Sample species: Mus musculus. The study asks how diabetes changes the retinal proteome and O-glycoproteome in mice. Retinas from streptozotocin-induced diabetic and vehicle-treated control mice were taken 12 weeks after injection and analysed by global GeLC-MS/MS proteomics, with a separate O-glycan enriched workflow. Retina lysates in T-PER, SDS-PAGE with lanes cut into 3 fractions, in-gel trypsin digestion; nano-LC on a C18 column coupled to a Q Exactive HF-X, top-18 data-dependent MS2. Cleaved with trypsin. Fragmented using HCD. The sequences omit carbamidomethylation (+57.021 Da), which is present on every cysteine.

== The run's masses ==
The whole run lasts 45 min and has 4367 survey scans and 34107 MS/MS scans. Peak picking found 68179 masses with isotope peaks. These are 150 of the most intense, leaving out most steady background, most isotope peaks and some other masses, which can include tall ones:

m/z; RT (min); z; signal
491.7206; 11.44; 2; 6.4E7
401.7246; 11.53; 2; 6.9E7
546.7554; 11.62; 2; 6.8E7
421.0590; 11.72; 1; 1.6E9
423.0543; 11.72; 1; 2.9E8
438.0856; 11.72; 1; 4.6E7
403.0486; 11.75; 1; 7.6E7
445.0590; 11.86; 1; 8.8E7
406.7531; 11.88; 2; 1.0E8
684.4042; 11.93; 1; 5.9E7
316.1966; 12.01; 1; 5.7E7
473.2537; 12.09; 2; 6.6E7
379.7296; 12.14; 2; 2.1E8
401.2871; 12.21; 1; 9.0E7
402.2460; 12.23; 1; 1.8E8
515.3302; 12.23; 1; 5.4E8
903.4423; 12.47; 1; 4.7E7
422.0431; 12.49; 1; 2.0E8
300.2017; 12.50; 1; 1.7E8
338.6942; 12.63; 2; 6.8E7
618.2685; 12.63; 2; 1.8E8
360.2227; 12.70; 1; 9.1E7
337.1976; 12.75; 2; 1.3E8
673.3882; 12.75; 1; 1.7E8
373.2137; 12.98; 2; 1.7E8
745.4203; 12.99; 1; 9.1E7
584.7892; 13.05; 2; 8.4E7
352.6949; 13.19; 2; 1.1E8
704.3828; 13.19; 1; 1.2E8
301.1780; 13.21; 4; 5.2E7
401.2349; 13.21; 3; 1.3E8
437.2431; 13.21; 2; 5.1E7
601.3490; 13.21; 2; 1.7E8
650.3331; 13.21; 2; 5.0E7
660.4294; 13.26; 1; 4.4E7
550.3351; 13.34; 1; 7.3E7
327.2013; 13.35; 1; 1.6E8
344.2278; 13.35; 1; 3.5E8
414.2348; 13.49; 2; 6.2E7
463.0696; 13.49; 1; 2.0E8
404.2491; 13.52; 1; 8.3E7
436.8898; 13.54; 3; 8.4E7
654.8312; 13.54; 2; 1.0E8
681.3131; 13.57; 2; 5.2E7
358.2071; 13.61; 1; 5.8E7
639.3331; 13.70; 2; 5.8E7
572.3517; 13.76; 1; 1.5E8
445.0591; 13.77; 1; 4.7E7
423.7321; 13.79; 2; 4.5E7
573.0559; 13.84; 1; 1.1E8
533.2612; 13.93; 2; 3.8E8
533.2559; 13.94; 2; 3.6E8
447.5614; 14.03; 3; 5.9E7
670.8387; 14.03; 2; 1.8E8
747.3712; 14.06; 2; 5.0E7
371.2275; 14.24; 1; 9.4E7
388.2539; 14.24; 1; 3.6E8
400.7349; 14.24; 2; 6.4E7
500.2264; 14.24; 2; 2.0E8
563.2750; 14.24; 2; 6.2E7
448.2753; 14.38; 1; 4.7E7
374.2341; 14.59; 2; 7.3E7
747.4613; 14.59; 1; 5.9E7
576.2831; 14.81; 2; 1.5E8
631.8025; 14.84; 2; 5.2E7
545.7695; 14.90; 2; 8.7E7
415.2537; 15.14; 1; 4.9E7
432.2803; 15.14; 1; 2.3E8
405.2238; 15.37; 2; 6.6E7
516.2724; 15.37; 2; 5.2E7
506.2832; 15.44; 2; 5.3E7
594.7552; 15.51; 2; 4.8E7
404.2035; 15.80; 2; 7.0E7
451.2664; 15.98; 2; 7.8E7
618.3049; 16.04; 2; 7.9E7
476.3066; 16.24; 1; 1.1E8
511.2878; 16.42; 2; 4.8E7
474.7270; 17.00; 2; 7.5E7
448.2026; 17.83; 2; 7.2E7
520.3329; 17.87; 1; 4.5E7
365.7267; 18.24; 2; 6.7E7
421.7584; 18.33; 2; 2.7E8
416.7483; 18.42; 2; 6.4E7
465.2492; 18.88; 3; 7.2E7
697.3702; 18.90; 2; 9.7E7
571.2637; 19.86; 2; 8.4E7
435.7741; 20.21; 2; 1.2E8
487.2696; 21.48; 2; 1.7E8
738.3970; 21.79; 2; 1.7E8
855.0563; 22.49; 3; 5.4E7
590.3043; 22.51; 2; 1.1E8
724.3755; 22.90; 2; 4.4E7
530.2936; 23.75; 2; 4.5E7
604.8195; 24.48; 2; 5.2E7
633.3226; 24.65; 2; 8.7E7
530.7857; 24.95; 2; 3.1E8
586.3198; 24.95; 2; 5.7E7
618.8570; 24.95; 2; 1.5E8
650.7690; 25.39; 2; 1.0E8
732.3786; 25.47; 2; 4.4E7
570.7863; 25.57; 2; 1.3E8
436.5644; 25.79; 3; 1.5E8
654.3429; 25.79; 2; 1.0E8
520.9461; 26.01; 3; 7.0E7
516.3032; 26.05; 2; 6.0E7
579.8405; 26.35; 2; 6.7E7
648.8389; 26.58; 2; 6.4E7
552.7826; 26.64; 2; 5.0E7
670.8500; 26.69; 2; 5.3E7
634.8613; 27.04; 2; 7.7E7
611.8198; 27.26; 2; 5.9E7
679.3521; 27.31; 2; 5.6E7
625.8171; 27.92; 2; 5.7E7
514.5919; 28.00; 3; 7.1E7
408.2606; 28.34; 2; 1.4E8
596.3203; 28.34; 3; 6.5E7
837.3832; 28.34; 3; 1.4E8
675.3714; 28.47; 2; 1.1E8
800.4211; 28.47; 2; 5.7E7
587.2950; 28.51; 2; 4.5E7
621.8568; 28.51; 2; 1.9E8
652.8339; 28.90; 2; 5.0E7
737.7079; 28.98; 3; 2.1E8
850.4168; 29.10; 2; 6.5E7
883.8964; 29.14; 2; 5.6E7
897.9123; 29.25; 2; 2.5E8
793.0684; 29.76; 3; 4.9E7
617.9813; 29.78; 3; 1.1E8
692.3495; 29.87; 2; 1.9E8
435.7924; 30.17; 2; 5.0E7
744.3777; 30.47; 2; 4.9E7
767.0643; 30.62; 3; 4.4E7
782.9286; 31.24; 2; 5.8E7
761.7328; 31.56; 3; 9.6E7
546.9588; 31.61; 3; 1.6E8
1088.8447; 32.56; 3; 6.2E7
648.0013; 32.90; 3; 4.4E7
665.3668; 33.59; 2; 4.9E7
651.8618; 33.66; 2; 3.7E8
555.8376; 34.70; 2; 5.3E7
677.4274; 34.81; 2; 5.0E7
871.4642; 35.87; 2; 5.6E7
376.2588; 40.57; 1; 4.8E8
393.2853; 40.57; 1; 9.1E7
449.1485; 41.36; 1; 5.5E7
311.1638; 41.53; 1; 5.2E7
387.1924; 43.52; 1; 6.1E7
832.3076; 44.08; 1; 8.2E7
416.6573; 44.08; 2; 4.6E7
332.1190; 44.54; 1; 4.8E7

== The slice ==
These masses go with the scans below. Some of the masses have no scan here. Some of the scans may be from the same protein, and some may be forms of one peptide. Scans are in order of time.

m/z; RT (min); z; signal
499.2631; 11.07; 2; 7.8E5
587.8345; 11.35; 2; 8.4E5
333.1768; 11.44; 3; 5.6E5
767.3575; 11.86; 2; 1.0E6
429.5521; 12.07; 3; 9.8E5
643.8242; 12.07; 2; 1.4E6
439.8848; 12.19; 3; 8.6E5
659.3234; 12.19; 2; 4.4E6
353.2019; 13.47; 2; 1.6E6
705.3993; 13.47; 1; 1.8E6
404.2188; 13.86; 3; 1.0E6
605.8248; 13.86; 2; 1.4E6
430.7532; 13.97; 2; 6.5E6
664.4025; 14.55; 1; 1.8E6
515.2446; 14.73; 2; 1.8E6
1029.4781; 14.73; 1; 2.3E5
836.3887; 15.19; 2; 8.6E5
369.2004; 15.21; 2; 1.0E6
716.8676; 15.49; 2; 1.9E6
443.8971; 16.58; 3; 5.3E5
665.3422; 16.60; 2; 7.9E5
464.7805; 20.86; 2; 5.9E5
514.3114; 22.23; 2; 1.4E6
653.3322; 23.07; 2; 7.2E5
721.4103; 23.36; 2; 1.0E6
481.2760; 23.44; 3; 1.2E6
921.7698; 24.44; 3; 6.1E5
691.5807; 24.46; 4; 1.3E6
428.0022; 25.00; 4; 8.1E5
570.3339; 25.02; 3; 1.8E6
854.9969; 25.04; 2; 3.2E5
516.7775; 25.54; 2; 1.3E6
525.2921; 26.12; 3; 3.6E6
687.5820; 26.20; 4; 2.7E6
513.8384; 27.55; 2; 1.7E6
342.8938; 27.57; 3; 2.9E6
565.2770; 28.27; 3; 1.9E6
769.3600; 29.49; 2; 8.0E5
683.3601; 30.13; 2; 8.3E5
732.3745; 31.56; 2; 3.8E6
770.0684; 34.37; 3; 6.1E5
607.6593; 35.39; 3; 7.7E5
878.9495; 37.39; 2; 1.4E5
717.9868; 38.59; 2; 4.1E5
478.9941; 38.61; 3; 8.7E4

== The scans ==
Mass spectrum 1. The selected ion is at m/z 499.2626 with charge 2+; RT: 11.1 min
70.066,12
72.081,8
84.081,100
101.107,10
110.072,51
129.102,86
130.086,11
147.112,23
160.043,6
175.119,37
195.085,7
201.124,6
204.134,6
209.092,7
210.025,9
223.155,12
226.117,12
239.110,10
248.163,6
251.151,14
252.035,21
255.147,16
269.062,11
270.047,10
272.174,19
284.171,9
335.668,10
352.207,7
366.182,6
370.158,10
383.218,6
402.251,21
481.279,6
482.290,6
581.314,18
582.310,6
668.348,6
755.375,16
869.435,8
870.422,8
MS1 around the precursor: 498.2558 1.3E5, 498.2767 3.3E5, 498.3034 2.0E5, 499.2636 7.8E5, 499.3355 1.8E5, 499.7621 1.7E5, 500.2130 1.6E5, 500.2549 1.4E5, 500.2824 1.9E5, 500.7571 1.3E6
Candidate peptides:
* KNSSPTHAR - firm
What each peak is:
175.119 → y1
383.218 → y3
581.314 → y5
668.348 → y6
755.375 → y7
869.435 → y8
366.182 → y3-NH3
226.117 → b2-NH3
101.107 → a1
70.066 → immonium P
84.081 → immonium K-NH3
110.072 → immonium H

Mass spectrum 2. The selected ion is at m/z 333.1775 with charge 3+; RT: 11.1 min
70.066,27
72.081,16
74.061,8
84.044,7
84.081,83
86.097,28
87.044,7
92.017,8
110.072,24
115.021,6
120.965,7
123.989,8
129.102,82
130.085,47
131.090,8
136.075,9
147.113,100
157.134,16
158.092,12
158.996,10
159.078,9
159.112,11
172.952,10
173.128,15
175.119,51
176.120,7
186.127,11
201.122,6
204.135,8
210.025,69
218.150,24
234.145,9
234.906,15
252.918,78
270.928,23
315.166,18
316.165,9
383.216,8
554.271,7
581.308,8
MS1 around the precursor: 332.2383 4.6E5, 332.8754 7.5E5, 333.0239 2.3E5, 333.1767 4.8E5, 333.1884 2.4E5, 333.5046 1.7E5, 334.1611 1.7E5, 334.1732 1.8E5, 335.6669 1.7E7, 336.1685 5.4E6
Candidate peptides: unassigned

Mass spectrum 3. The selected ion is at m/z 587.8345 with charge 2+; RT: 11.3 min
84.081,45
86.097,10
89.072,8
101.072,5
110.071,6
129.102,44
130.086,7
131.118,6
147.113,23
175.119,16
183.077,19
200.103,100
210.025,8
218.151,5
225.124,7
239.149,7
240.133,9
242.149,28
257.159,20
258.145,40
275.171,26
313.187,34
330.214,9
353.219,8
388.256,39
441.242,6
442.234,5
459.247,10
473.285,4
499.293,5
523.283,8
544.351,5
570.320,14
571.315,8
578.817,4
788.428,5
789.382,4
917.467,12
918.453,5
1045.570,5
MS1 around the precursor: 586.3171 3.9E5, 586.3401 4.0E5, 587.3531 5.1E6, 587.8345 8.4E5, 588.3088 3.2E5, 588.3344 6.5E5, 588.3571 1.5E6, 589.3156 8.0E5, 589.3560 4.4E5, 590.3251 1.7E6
Candidate peptides:
* QLTEGTRLQK as its M+1 isotope - good
What each peak is:
147.113 → y1
275.171 → y2
388.256 → y3
544.351 → y4
242.149 → b2
129.102 → y1-H2O
130.086 → y1-NH3
257.159 → y2-H2O
258.145 → y2-NH3
225.124 → b2-NH3
441.242 → b8-H2O^2
101.072 → a1
578.817 → prec-NH3^2
84.081 → immonium K-NH3
86.097 → immonium L/I

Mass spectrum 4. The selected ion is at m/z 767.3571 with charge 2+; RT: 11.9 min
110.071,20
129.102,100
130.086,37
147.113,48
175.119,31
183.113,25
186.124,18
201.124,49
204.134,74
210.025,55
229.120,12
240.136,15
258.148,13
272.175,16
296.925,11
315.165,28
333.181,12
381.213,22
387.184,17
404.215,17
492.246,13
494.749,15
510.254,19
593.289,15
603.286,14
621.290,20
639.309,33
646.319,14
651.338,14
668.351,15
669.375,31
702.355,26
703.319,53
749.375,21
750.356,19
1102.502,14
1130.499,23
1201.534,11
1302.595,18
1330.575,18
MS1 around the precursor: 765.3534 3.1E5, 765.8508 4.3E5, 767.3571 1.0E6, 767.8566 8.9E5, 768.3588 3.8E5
Candidate peptides:
* EVEQERETEAEGK - good
What each peak is:
147.113 → y1
204.134 → y2
333.181 → y3
404.215 → y4
229.120 → b2
1130.499 → b9
1201.534 → b10
1330.575 → b11
129.102 → y1-H2O
130.086 → y1-NH3
186.124 → y2-H2O
315.165 → y3-H2O
387.184 → y4-NH3
201.124 → a2
1102.502 → a9

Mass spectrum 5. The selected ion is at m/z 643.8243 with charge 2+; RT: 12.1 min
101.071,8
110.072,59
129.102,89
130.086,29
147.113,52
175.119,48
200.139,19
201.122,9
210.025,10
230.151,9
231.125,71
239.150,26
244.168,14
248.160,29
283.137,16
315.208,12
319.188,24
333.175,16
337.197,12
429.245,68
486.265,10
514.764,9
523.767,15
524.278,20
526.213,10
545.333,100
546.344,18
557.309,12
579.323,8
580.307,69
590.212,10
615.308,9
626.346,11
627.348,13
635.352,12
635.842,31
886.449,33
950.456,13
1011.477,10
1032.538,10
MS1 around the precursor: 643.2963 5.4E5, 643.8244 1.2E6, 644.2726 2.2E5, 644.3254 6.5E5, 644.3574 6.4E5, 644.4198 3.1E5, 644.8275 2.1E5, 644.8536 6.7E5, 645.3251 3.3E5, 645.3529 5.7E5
Candidate peptides:
* AKHPM(+15.99)DTEITK - good
What each peak is:
147.113 → y1
248.160 → y2
950.456 → y8
200.139 → b2
337.197 → b3
129.102 → y1-H2O
130.086 → y1-NH3
230.151 → y2-H2O
886.449 → y8-CH4SO
319.188 → b3-H2O
590.212 → internal PM(+15.99)DTE
110.072 → immonium H

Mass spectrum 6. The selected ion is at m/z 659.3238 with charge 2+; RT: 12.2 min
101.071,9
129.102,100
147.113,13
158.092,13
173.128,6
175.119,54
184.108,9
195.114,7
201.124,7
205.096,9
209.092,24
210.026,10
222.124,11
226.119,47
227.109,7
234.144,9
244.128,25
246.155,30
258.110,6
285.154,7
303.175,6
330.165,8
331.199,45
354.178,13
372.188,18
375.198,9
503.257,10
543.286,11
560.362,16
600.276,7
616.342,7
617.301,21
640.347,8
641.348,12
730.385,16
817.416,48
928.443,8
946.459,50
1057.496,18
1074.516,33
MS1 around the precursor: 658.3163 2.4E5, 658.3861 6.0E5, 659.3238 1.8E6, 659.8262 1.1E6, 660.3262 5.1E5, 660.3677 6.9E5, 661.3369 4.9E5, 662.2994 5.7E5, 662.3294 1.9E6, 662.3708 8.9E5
Candidate peptides:
* DKQESLNQEAR - firm
What each peak is:
175.119 → y1
246.155 → y2
375.198 → y3
503.257 → y4
617.301 → y5
730.385 → y6
817.416 → y7
946.459 → y8
1074.516 → y9
244.128 → b2
372.188 → b3
158.092 → y1-NH3
600.276 → y5-NH3
928.443 → y8-H2O
1057.496 → y9-NH3
226.119 → b2-H2O
354.178 → b3-H2O
173.128 → internal SL-CO
201.124 → internal SL
258.110 → internal QE
330.165 → internal ESL
101.071 → immonium Q

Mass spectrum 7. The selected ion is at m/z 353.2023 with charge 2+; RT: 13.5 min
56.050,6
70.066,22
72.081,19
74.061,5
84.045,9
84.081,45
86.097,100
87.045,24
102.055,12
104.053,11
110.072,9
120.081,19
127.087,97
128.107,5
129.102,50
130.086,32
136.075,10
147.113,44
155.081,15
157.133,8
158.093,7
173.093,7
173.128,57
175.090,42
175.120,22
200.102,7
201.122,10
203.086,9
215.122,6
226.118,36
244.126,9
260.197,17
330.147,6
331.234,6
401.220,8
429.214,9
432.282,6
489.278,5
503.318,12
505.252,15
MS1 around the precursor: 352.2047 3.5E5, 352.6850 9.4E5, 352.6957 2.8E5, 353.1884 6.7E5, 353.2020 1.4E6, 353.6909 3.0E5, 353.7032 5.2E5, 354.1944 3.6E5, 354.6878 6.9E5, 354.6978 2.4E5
Candidate peptides:
* AMATAIK - firm
What each peak is:
147.113 → y1
260.197 → y2
331.234 → y3
432.282 → y4
503.318 → y5
203.086 → b2
129.102 → y1-H2O
130.086 → y1-NH3
175.090 → a2
74.061 → immonium T
84.081 → immonium K-NH3
86.097 → immonium L/I
104.053 → immonium M

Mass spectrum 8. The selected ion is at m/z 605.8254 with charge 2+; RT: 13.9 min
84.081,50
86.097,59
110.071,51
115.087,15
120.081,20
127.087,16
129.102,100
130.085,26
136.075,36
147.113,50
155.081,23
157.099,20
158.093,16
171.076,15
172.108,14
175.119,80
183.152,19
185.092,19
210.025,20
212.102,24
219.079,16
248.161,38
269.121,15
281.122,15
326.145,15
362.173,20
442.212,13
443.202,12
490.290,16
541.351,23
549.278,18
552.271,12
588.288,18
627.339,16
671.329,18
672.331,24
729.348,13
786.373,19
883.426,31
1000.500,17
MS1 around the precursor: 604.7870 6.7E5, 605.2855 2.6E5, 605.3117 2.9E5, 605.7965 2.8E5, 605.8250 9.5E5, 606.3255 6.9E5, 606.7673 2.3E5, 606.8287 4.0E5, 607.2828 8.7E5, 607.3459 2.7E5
Candidate peptides:
* LPSNTAHLETK - firm
What each peak is:
147.113 → y1
248.161 → y2
490.290 → y4
627.339 → y5
1000.500 → y9
549.278 → y10^2
129.102 → y1-H2O
130.085 → y1-NH3
183.152 → a2
84.081 → immonium K-NH3
86.097 → immonium L/I
110.071 → immonium H
Probably mixed in: GGPGGPGGPGGPMGR, charge 2, m/z 604.29; its peaks: y1 175.119, b3 212.102, b4 269.121, b5 326.145, y7 671.329

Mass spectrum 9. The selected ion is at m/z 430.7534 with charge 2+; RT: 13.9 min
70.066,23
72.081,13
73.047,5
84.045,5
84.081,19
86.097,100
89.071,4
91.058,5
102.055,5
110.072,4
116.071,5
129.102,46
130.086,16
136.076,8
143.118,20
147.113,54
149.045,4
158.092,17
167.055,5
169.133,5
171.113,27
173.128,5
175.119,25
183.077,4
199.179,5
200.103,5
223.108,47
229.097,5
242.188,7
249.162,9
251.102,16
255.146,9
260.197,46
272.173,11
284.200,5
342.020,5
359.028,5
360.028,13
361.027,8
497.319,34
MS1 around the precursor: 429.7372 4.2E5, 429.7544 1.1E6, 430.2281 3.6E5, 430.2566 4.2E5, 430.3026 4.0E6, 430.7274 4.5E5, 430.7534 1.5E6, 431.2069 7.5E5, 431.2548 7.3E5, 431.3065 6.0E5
Candidate peptides:
* SYIPKPR - good
What each peak is:
175.119 → y1
272.173 → y2
497.319 → y4
249.162 → y4^2
251.102 → b2
158.092 → y1-NH3
255.146 → y2-NH3
223.108 → a2
70.066 → immonium P
84.081 → immonium K-NH3
86.097 → immonium L/I
136.076 → immonium Y

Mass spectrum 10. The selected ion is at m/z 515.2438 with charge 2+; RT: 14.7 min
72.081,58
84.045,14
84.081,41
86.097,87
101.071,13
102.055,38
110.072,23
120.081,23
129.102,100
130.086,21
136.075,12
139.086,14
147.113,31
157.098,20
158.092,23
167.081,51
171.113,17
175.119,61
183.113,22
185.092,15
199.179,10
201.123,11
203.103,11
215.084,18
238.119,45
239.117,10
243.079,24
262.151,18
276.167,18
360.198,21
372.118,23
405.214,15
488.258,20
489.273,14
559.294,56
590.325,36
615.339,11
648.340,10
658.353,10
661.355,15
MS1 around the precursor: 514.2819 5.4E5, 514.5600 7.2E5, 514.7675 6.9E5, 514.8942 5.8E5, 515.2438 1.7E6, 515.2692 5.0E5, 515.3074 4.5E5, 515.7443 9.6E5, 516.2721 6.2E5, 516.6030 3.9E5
Candidate peptides:
* (-17.03)-QMEVAQANR - firm
What each peak is:
175.119 → y1
360.198 → y3
488.258 → y4
559.294 → y5
243.079 → b2
372.118 → b3
158.092 → y1-NH3
84.045 → a1
215.084 → a2
72.081 → immonium V
101.071 → immonium Q
102.055 → immonium E

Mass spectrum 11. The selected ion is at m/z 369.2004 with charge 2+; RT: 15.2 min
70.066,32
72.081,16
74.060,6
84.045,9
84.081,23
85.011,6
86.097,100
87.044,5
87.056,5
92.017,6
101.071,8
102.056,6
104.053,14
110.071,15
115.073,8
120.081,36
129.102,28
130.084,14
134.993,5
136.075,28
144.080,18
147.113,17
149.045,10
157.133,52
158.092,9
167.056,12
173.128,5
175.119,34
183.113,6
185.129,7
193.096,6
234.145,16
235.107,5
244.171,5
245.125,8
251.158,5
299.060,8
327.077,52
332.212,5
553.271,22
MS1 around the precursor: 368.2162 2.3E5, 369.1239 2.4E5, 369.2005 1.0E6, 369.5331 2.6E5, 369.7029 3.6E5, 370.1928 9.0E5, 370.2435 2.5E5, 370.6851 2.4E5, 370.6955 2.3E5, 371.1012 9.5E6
Candidate peptides:
* ALGSFSR - fair
What each peak is:
175.119 → y1
553.271 → y5
185.129 → b2
158.092 → y1-NH3
245.125 → y2-NH3
157.133 → a2
235.107 → internal SF
86.097 → immonium L/I
120.081 → immonium F

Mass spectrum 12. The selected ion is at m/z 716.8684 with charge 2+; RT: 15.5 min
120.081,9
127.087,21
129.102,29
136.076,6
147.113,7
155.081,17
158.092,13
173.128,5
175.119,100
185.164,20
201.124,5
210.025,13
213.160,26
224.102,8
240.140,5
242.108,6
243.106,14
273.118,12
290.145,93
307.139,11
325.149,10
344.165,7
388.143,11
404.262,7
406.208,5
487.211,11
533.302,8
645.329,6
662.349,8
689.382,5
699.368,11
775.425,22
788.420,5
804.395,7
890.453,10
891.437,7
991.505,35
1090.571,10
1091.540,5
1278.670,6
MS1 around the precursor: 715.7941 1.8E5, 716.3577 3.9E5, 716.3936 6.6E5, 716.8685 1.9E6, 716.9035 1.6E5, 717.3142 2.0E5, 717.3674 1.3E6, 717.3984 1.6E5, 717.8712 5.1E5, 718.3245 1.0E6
Candidate peptides:
* GPSTVTDLEETKR - firm
What each peak is:
175.119 → y1
404.262 → y3
533.302 → y4
662.349 → y5
775.425 → y6
890.453 → y7
991.505 → y8
1090.571 → y9
1278.670 → y11
155.081 → b2
158.092 → y1-NH3
645.329 → y5-NH3
224.102 → b3-H2O
325.149 → b4-H2O
127.087 → a2
173.128 → internal TV-CO
201.124 → internal TV

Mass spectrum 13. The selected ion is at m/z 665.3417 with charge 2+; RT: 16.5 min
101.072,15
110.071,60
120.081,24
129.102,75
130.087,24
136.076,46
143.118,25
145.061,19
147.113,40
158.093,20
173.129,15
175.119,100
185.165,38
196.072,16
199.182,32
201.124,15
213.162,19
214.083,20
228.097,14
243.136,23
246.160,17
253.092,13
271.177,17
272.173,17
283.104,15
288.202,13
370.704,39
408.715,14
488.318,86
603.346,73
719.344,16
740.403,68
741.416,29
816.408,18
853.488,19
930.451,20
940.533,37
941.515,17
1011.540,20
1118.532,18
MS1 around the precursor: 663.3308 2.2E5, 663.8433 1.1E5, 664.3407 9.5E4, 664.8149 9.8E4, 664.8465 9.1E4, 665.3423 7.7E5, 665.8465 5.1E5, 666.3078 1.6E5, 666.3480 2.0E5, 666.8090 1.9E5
Candidate peptides:
* GSSSASLHN(+0.98)SIIR - firm
What each peak is:
175.119 → y1
288.202 → y2
488.318 → y4
603.346 → y5
740.403 → y6
370.704 → y6^2
853.488 → y7
145.061 → b2
158.093 → y1-NH3
271.177 → y2-NH3
214.083 → b3-H2O
173.129 → internal SL-CO
201.124 → internal SL
253.092 → internal HN(+0.98)
110.071 → immonium H

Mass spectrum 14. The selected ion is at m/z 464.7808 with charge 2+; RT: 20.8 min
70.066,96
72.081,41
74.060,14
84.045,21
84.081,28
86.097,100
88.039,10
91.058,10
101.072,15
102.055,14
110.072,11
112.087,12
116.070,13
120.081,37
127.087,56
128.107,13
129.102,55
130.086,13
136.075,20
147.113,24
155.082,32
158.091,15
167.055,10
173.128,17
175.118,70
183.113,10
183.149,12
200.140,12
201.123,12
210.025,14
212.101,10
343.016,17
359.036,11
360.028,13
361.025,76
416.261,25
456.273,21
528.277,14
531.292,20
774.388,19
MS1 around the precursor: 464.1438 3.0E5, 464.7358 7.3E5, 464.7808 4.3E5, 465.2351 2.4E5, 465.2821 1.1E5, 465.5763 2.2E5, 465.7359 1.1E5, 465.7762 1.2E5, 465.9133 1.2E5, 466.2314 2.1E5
Candidate peptides:
* RLEELLR - tentative
What each peak is:
175.118 → y1
528.277 → b4
158.091 → y1-NH3
456.273 → prec-NH3^2
84.045 → immonium E-H2O
86.097 → immonium L/I
102.055 → immonium E
112.087 → immonium R-NH3
Probably mixed in: GPGWDLQR, charge 2, m/z 464.73; its peaks: b2 155.082, b3 212.101, y3 416.261, y4 531.292, y6 774.388

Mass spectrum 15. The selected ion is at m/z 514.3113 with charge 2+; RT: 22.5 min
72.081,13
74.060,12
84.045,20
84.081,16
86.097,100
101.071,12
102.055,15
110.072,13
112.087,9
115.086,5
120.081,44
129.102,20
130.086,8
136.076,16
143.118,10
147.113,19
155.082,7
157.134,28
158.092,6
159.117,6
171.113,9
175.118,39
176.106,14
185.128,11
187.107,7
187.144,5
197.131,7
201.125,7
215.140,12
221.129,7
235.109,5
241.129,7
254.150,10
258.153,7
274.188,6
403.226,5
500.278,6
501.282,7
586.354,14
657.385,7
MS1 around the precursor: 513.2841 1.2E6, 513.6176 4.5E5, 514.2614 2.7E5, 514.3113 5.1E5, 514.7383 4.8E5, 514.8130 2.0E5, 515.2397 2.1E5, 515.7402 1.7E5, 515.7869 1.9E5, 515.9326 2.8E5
Candidate peptides:
* ALSVAPGVSVK - good
What each peak is:
147.113 → y1
586.354 → y6
657.385 → y7
185.128 → b2
129.102 → y1-H2O
130.086 → y1-NH3
254.150 → b3-H2O
157.134 → a2
72.081 → immonium V
84.081 → immonium K-NH3
86.097 → immonium L/I

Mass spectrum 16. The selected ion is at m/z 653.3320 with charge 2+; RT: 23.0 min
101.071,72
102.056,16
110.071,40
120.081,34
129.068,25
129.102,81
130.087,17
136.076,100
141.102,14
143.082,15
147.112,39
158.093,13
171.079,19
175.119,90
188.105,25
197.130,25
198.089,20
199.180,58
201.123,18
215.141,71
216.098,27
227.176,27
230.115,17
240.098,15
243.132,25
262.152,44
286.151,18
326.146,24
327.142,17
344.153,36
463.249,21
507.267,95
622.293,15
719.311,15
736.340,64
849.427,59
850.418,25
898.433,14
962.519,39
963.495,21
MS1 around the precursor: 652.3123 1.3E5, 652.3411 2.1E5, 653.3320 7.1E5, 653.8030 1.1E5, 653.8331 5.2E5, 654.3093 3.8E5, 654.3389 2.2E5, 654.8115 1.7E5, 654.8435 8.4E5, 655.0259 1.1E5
Candidate peptides:
* NTQLINDGFQR - firm
What each peak is:
175.119 → y1
507.267 → y4
622.293 → y5
736.340 → y6
849.427 → y7
962.519 → y8
216.098 → b2
344.153 → b3
158.093 → y1-NH3
286.151 → y2-NH3
719.311 → y6-NH3
198.089 → b2-H2O
326.146 → b3-H2O
188.105 → a2
199.180 → internal LI-CO
227.176 → internal LI
230.115 → internal TQ
101.071 → immonium Q
120.081 → immonium F

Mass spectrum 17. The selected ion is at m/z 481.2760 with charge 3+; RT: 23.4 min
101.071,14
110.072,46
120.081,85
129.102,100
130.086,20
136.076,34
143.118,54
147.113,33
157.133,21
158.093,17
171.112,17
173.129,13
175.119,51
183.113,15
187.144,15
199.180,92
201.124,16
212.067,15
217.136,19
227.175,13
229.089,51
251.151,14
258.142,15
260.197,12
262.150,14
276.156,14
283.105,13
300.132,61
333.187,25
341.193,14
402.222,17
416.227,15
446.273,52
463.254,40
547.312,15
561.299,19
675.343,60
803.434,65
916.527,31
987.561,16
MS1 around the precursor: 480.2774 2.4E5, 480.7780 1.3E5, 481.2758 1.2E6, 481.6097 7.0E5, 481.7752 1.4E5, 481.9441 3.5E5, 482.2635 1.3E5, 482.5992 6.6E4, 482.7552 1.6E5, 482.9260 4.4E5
Candidate peptides:
* LINNAIKNDLASR - firm
What each peak is:
175.119 → y1
262.150 → y2
333.187 → y3
446.273 → y4
561.299 → y5
675.343 → y6
803.434 → y7
402.222 → y7^2
916.527 → y8
987.561 → y9
227.175 → b2
158.093 → y1-NH3
199.180 → a2
300.132 → internal NNA

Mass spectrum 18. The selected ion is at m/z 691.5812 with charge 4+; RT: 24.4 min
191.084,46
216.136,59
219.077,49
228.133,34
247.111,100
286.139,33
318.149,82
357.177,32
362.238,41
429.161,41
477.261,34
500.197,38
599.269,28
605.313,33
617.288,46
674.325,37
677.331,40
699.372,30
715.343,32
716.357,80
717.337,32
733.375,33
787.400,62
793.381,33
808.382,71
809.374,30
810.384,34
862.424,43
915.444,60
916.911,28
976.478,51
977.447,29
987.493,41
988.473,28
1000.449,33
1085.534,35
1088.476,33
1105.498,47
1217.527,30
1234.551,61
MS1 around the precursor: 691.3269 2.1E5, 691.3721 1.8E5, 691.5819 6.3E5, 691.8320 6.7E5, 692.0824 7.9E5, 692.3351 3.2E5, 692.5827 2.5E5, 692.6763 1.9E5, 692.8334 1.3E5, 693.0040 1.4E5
Candidate peptides:
* VM(+15.99)ALGDLSKPSEDAVEENEQQDSKK - good
What each peak is:
362.238 → y3
477.261 → y4
733.375 → y6
862.424 → y7
976.478 → y8
1105.498 → y9
1234.551 → y10
916.911 → y16^2
247.111 → b2
318.149 → b3
716.357 → b7
1088.476 → y9-NH3
1217.527 → y10-NH3
286.139 → internal LGD
357.177 → internal ALGD
429.161 → internal PSED
500.197 → internal PSEDA
599.269 → internal PSEDAV

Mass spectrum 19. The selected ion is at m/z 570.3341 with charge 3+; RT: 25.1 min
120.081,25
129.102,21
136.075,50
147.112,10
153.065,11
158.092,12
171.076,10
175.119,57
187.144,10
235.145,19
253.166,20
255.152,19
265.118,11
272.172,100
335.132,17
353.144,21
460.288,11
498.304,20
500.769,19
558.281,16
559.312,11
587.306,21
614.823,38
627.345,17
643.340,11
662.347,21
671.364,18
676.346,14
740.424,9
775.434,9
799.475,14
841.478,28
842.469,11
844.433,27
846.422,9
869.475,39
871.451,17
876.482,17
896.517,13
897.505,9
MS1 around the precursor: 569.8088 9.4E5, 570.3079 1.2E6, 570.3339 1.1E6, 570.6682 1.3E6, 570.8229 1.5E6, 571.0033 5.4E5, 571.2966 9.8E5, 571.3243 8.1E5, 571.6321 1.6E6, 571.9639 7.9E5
Candidate peptides:
* AIHQHLLPPVQQSLK - good
What each peak is:
147.112 → y1
799.475 → y7
896.517 → y8
587.306 → b5
129.102 → y1-H2O
559.312 → a5
Probably mixed in: IRIDELEPR, charge 2, m/z 570.82; its peaks: y1 175.119, y2 272.172, b4 498.304, b5 627.345, y5 643.340, b7 869.475, y7 871.451

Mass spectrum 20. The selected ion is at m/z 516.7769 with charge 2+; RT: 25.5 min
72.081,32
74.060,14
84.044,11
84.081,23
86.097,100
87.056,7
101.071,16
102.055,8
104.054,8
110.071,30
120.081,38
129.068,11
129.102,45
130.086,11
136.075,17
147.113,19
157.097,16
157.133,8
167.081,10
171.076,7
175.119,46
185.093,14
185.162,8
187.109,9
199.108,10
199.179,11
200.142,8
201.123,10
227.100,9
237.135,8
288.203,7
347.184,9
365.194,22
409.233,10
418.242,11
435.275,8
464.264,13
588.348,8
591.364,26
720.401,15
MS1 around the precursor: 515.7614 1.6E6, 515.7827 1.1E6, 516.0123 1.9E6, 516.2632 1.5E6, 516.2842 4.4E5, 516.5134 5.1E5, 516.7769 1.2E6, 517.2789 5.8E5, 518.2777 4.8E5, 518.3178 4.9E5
Candidate peptides:
* GASPEGVFLR - firm
What each peak is:
175.119 → y1
288.203 → y2
435.275 → y3
591.364 → y5
720.401 → y6
409.233 → y7^2
129.068 → b2
418.242 → y3-NH3
101.071 → a2
129.102 → internal GV-CO
157.097 → internal GV
167.081 → internal SP-H2O
185.093 → internal SP
72.081 → immonium V
84.044 → immonium E-H2O
86.097 → immonium L/I
102.055 → immonium E
120.081 → immonium F

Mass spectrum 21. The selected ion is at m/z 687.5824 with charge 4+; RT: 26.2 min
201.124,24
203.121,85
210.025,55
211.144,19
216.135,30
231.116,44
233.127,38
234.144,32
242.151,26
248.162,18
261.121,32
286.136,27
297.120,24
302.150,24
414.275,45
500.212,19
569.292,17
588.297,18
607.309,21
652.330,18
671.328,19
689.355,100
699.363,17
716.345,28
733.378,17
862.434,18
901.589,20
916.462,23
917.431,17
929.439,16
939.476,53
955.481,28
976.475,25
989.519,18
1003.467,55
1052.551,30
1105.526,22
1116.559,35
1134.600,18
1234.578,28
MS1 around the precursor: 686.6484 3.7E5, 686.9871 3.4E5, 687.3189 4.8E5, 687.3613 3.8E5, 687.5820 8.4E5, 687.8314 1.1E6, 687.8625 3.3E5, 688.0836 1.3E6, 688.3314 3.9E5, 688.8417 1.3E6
Against scan 18, this peptide measures about 16.00 Da lighter. Shared peaks include scan 18's y6, y7, y8 and y10. Shifted by that mass: scan 18's b2 to 231.116, b3 to 302.150.
Candidate peptides:
* VMALGDLSKPSEDAVEENEQQDSKK - good
What each peak is:
733.378 → y6
862.434 → y7
976.475 → y8
1105.526 → y9
1234.578 → y10
231.116 → b2
302.150 → b3
588.297 → y5-NH3
716.345 → y6-NH3
203.121 → a2
242.151 → internal ALG
500.212 → internal NEQQ

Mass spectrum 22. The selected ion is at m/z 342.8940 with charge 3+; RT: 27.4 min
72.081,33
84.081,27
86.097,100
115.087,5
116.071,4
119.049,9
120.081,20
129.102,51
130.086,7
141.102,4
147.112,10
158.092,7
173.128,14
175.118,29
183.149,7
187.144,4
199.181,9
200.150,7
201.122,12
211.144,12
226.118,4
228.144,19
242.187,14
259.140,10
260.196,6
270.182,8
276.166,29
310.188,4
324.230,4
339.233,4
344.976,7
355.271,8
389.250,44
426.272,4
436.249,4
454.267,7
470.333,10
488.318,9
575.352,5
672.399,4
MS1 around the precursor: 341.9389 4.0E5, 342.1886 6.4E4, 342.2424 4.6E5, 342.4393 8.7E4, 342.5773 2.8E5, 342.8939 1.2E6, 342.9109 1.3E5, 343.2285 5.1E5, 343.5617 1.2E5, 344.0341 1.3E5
Candidate peptides:
* LKLPSVLTR - firm
What each peak is:
175.118 → y1
276.166 → y2
389.250 → y3
488.318 → y4
575.352 → y5
672.399 → y6
242.187 → b2
355.271 → b3
270.182 → b5^2
158.092 → y1-NH3
259.140 → y2-NH3
183.149 → internal LP-CO
211.144 → internal LP
426.272 → internal KLPS
72.081 → immonium V
84.081 → immonium K-NH3
86.097 → immonium L/I

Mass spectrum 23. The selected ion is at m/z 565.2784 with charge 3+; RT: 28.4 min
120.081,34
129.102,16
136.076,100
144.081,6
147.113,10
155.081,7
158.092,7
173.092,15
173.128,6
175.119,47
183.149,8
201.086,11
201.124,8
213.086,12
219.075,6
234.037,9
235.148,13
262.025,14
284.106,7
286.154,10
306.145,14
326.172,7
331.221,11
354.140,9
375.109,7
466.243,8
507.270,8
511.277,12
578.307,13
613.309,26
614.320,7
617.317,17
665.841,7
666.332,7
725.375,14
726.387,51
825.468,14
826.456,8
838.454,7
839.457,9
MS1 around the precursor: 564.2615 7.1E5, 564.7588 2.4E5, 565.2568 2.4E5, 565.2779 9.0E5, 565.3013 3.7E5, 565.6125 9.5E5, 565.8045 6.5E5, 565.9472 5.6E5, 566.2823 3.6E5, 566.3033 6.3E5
Candidate peptides:
* AEYPPDLFSVEDRR - good
What each peak is:
175.119 → y1
331.221 → y2
511.277 → y8^2
617.317 → y10^2
665.841 → y11^2
201.086 → b2
158.092 → y1-NH3
173.092 → a2
213.086 → internal PD
326.172 → internal PDL
120.081 → immonium F
136.076 → immonium Y
Probably mixed in: AAYVLFYQR, charge 2, m/z 565.80; its peaks: b3 306.145, y3 466.243, y4 613.309, y6 825.468

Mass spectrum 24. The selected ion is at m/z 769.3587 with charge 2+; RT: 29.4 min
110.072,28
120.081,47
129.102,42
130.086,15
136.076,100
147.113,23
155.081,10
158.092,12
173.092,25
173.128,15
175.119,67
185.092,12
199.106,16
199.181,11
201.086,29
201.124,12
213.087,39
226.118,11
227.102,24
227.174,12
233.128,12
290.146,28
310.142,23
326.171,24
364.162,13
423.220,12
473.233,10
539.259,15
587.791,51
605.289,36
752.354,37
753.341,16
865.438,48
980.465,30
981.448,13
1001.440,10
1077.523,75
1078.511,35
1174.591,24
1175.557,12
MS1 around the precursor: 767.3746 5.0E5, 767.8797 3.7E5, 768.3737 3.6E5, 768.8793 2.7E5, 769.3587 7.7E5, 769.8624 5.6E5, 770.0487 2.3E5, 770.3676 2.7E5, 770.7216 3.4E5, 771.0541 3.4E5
Relative to scan 23, this peptide measures about 156.11 Da lighter. Recurring here: scan 23's b2 and y1. Moved by the same mass, divided by the ion's charge: that scan's y10^2 to 539.259 (y9^2 here), y11^2 to 587.791 (y10^2 here).
Candidate peptides:
* AEYPPDLFSVEDR - firm
What each peak is:
175.119 → y1
290.146 → y2
605.289 → y5
752.354 → y6
865.438 → y7
980.465 → y8
1077.523 → y9
539.259 → y9^2
1174.591 → y10
587.791 → y10^2
201.086 → b2
158.092 → y1-NH3
173.092 → a2
185.092 → internal PD-CO
213.087 → internal PD
310.142 → internal PPD
326.171 → internal PDL
120.081 → immonium F
136.076 → immonium Y

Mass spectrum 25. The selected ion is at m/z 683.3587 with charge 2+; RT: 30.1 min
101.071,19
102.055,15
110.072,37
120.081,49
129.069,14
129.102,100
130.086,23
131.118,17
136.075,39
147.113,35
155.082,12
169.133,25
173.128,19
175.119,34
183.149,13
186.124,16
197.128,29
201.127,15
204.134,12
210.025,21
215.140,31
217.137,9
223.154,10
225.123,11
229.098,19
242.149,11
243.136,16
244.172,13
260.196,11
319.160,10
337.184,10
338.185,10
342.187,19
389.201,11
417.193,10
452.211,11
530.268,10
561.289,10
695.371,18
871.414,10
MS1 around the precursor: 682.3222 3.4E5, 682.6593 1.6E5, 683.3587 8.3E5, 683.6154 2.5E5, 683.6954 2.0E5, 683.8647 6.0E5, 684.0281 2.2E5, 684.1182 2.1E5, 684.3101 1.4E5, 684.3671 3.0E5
Candidate peptides:
* IQGPVYFLEDGK - firm
What each peak is:
147.113 → y1
204.134 → y2
319.160 → y3
561.289 → y5
871.414 → y7
242.149 → b2
129.102 → y1-H2O
130.086 → y1-NH3
186.124 → y2-H2O
225.123 → b2-NH3
101.071 → immonium Q
102.055 → immonium E
120.081 → immonium F
136.075 → immonium Y

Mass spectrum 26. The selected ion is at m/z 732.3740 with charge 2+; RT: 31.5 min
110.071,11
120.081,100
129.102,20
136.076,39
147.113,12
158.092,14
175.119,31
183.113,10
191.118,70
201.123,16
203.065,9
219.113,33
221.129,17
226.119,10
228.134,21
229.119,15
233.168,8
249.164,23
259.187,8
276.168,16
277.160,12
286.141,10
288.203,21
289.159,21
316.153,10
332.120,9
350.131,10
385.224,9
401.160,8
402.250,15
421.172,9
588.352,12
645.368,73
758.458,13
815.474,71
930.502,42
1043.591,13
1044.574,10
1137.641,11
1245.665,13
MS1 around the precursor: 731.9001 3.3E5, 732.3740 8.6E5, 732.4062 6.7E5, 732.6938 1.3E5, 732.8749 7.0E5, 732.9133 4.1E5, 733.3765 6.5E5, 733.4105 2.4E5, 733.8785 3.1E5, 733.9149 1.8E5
Candidate peptides:
* AFSDLDGIGSVLGGR - good
What each peak is:
175.119 → y1
289.159 → y3
402.250 → y4
588.352 → y6
645.368 → y7
758.458 → y8
815.474 → y9
930.502 → y10
1043.591 → y11
1245.665 → y13
219.113 → b2
421.172 → b4
158.092 → y1-NH3
385.224 → y4-NH3
191.118 → a2
201.123 → internal DL-CO
203.065 → internal SD
228.134 → internal GIG
229.119 → internal DL
286.141 → internal LDG
316.153 → internal SDL
120.081 → immonium F

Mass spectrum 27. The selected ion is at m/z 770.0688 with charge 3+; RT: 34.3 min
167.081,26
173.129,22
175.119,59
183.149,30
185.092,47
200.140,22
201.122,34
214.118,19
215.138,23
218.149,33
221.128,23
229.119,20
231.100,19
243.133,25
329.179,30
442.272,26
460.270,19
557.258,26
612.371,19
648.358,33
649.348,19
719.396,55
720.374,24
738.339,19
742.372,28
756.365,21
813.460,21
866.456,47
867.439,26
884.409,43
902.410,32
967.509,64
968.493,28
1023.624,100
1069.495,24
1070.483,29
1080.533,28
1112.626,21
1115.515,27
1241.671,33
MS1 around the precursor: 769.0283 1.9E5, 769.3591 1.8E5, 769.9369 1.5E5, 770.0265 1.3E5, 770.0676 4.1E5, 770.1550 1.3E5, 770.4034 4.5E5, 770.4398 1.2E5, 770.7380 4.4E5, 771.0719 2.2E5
Candidate peptides:
* ETEKSPTEVNLLTFASTLEAK - good
What each peak is:
218.149 → y2
460.270 → y4
648.358 → y6
719.396 → y7
866.456 → y8
967.509 → y9
231.100 → b2
902.410 → b8
1115.515 → b10
200.140 → y2-H2O
201.122 → y2-NH3
329.179 → y3-H2O
442.272 → y4-H2O
557.258 → b5-H2O
884.409 → b8-H2O

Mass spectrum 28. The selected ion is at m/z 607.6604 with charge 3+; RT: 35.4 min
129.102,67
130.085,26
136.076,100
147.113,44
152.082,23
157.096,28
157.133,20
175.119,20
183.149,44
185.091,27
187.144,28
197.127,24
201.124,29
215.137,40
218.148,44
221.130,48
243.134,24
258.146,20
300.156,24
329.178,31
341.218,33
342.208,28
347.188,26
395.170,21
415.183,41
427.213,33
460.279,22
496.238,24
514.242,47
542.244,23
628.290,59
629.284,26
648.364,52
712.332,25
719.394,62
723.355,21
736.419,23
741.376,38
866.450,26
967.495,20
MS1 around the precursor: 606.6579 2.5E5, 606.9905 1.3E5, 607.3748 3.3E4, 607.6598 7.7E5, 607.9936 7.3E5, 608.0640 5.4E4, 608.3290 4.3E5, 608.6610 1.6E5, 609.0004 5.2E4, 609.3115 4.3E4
Against scan 27, this peptide measures about 487.23 Da lighter. The peaks in common include that scan's y2, y4, y6, y7, y8 and y9. Shifted by that mass: scan 27's b8 to 415.183 (b4 here), b10 to 628.290 (b6 here).
Candidate peptides:
* SPTEVNLLTFASTLEAK - firm
What each peak is:
147.113 → y1
218.148 → y2
347.188 → y3
460.279 → y4
648.364 → y6
719.394 → y7
866.450 → y8
967.495 → y9
185.091 → b2
415.183 → b4
514.242 → b5
628.290 → b6
741.376 → b7
129.102 → y1-H2O
130.085 → y1-NH3
201.124 → y2-NH3
329.178 → y3-H2O
496.238 → b5-H2O
723.355 → b7-H2O
157.096 → a2
258.146 → a3
187.144 → internal LT-CO
197.127 → internal LT-H2O
215.137 → internal LT
243.134 → internal LE
341.218 → internal NLL
427.213 → internal PTEV

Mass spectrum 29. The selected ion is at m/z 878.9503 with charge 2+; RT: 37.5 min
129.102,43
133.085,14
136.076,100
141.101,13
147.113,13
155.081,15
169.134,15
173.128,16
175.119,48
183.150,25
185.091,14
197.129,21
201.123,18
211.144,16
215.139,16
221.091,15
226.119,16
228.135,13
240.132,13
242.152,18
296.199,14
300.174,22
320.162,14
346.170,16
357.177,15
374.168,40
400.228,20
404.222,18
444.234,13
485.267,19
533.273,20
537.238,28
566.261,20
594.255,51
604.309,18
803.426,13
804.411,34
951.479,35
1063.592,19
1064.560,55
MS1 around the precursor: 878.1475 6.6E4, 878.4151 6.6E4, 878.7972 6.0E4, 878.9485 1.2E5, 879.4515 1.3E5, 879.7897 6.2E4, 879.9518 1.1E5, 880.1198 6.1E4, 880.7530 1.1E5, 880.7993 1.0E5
Candidate peptides:
* (-17.03)-QYVYGVLFSLAETQR - firm
What each peak is:
175.119 → y1
404.222 → y3
533.273 → y4
604.309 → y5
804.411 → y7
951.479 → y8
1064.560 → y9
374.168 → b3
537.238 → b4
594.255 → b5
346.170 → a3
566.261 → a5
173.128 → internal SL-CO
201.123 → internal SL
221.091 → internal YG
136.076 → immonium Y

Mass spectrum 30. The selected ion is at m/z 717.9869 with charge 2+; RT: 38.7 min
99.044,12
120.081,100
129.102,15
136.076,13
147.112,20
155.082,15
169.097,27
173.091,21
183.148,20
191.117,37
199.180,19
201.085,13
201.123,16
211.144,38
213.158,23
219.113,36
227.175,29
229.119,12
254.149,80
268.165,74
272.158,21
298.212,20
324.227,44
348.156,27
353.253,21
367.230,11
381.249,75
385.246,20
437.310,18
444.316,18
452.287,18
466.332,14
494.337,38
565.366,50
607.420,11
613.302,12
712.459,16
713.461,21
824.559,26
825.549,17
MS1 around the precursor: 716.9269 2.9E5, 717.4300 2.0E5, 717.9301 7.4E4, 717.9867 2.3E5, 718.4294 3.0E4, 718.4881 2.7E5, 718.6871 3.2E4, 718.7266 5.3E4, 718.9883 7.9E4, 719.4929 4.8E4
Candidate peptides:
* ATVLLLPAVIIAIK - good
What each peak is:
147.112 → y1
444.316 → y4
824.559 → y8
173.091 → b2
272.158 → b3
385.246 → b4
129.102 → y1-H2O
155.082 → b2-H2O
254.149 → b3-H2O
367.230 → b4-H2O
268.165 → internal PAV
298.212 → internal IIA
324.227 → internal LLP
381.249 → internal LPAV
437.310 → internal LLLP
565.366 → internal PAVIIA

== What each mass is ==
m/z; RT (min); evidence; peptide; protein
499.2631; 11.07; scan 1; KNSSPTHAR; Slc24a1
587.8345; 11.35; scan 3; QLTEGTRLQK as its M+1 isotope; -
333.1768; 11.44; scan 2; unlabelled; -
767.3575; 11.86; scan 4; EVEQERETEAEGK; Slc24a1
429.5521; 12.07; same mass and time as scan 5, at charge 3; AKHPM(+15.99)DTEITK; Ap2a2
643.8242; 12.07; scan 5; AKHPM(+15.99)DTEITK; Ap2a2
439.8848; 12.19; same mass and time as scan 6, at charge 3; DKQESLNQEAR; Slc24a1
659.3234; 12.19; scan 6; DKQESLNQEAR; Slc24a1
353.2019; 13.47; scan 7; AMATAIK; Prom1
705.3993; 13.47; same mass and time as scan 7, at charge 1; AMATAIK; Prom1
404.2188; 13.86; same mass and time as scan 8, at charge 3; LPSNTAHLETK; Casz1
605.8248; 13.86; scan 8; LPSNTAHLETK; Casz1
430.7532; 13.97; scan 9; SYIPKPR; Slc24a1
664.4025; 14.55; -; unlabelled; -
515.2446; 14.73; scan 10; (-17.03)-QMEVAQANR; Dctn1
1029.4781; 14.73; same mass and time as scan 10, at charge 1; (-17.03)-QMEVAQANR; Dctn1
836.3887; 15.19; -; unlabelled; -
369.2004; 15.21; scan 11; ALGSFSR (uncertain); Map4, if the peptide is right
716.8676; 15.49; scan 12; GPSTVTDLEETKR; Ap2a2
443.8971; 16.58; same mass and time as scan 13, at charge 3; GSSSASLHN(+0.98)SIIR; Slc24a1
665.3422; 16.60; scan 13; GSSSASLHN(+0.98)SIIR; Slc24a1
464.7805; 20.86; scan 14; RLEELLR (uncertain); Mtrex, if the peptide is right
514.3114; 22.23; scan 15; ALSVAPGVSVK; Wdr17
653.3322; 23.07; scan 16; NTQLINDGFQR; Casz1
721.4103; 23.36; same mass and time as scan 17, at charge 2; LINNAIKNDLASR; Ap2a2 (or a close relative)
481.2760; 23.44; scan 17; LINNAIKNDLASR; Ap2a2 (or a close relative)
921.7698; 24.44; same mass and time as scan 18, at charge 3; VM(+15.99)ALGDLSKPSEDAVEENEQQDSKK; Slc24a1
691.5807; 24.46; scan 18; VM(+15.99)ALGDLSKPSEDAVEENEQQDSKK; Slc24a1
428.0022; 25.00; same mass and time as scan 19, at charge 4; AIHQHLLPPVQQSLK; a variant or close relative of Prom1
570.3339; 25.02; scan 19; AIHQHLLPPVQQSLK; a variant or close relative of Prom1
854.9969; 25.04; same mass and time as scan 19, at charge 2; AIHQHLLPPVQQSLK; a variant or close relative of Prom1
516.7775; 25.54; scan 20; GASPEGVFLR; Gbf1
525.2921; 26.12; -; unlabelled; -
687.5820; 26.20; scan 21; VMALGDLSKPSEDAVEENEQQDSKK; Slc24a1
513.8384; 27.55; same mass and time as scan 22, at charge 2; LKLPSVLTR; Slc24a1
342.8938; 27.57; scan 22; LKLPSVLTR; Slc24a1
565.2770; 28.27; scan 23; AEYPPDLFSVEDRR; Slc24a1
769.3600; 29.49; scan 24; AEYPPDLFSVEDR; Slc24a1
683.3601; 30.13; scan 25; IQGPVYFLEDGK; Wdr17
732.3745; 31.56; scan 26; AFSDLDGIGSVLGGR; Prom1
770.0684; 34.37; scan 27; ETEKSPTEVNLLTFASTLEAK; Prom1
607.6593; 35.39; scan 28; SPTEVNLLTFASTLEAK; Prom1
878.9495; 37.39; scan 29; (-17.03)-QYVYGVLFSLAETQR; Fam120c
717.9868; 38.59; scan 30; ATVLLLPAVIIAIK; Prom1
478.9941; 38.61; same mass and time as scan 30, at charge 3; ATVLLLPAVIIAIK; Prom1

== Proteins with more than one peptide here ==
- Scans 1, 4, 6, 9, 13, 18, 21, 22, 23 and 24: 9 peptides of Sodium/potassium/calcium exchanger 1 (Slc24a1, Q91WD8). These scans cover residues 165-171, 175-183, 405-418, 589-635, 657-667 and 837-849 of its 1130 residues.
- Scans 5, 12 and 17: 3 peptides of AP-2 complex subunit alpha-2 (Ap2a2, P17427). These scans cover residues 111-123, 620-632 and 856-866 of its 938 residues. 1 of the peptides could also come from a close relative.
- Scans 7, 19, 26, 27, 28 and 30: 6 peptides of Prominin-1 (Prom1, O54990) or of its close relatives.
- Scans 8 and 16: 2 peptides of Zinc finger protein castor homolog 1 (Casz1, Q9CWL2). These scans cover residues 277-287 and 577-587 of its 1761 residues.
- Scans 15 and 25: 2 peptides of WD repeat domain 17 (Wdr17, E9Q271). These scans cover residues 848-858 and 1282-1293 of its 1322 residues.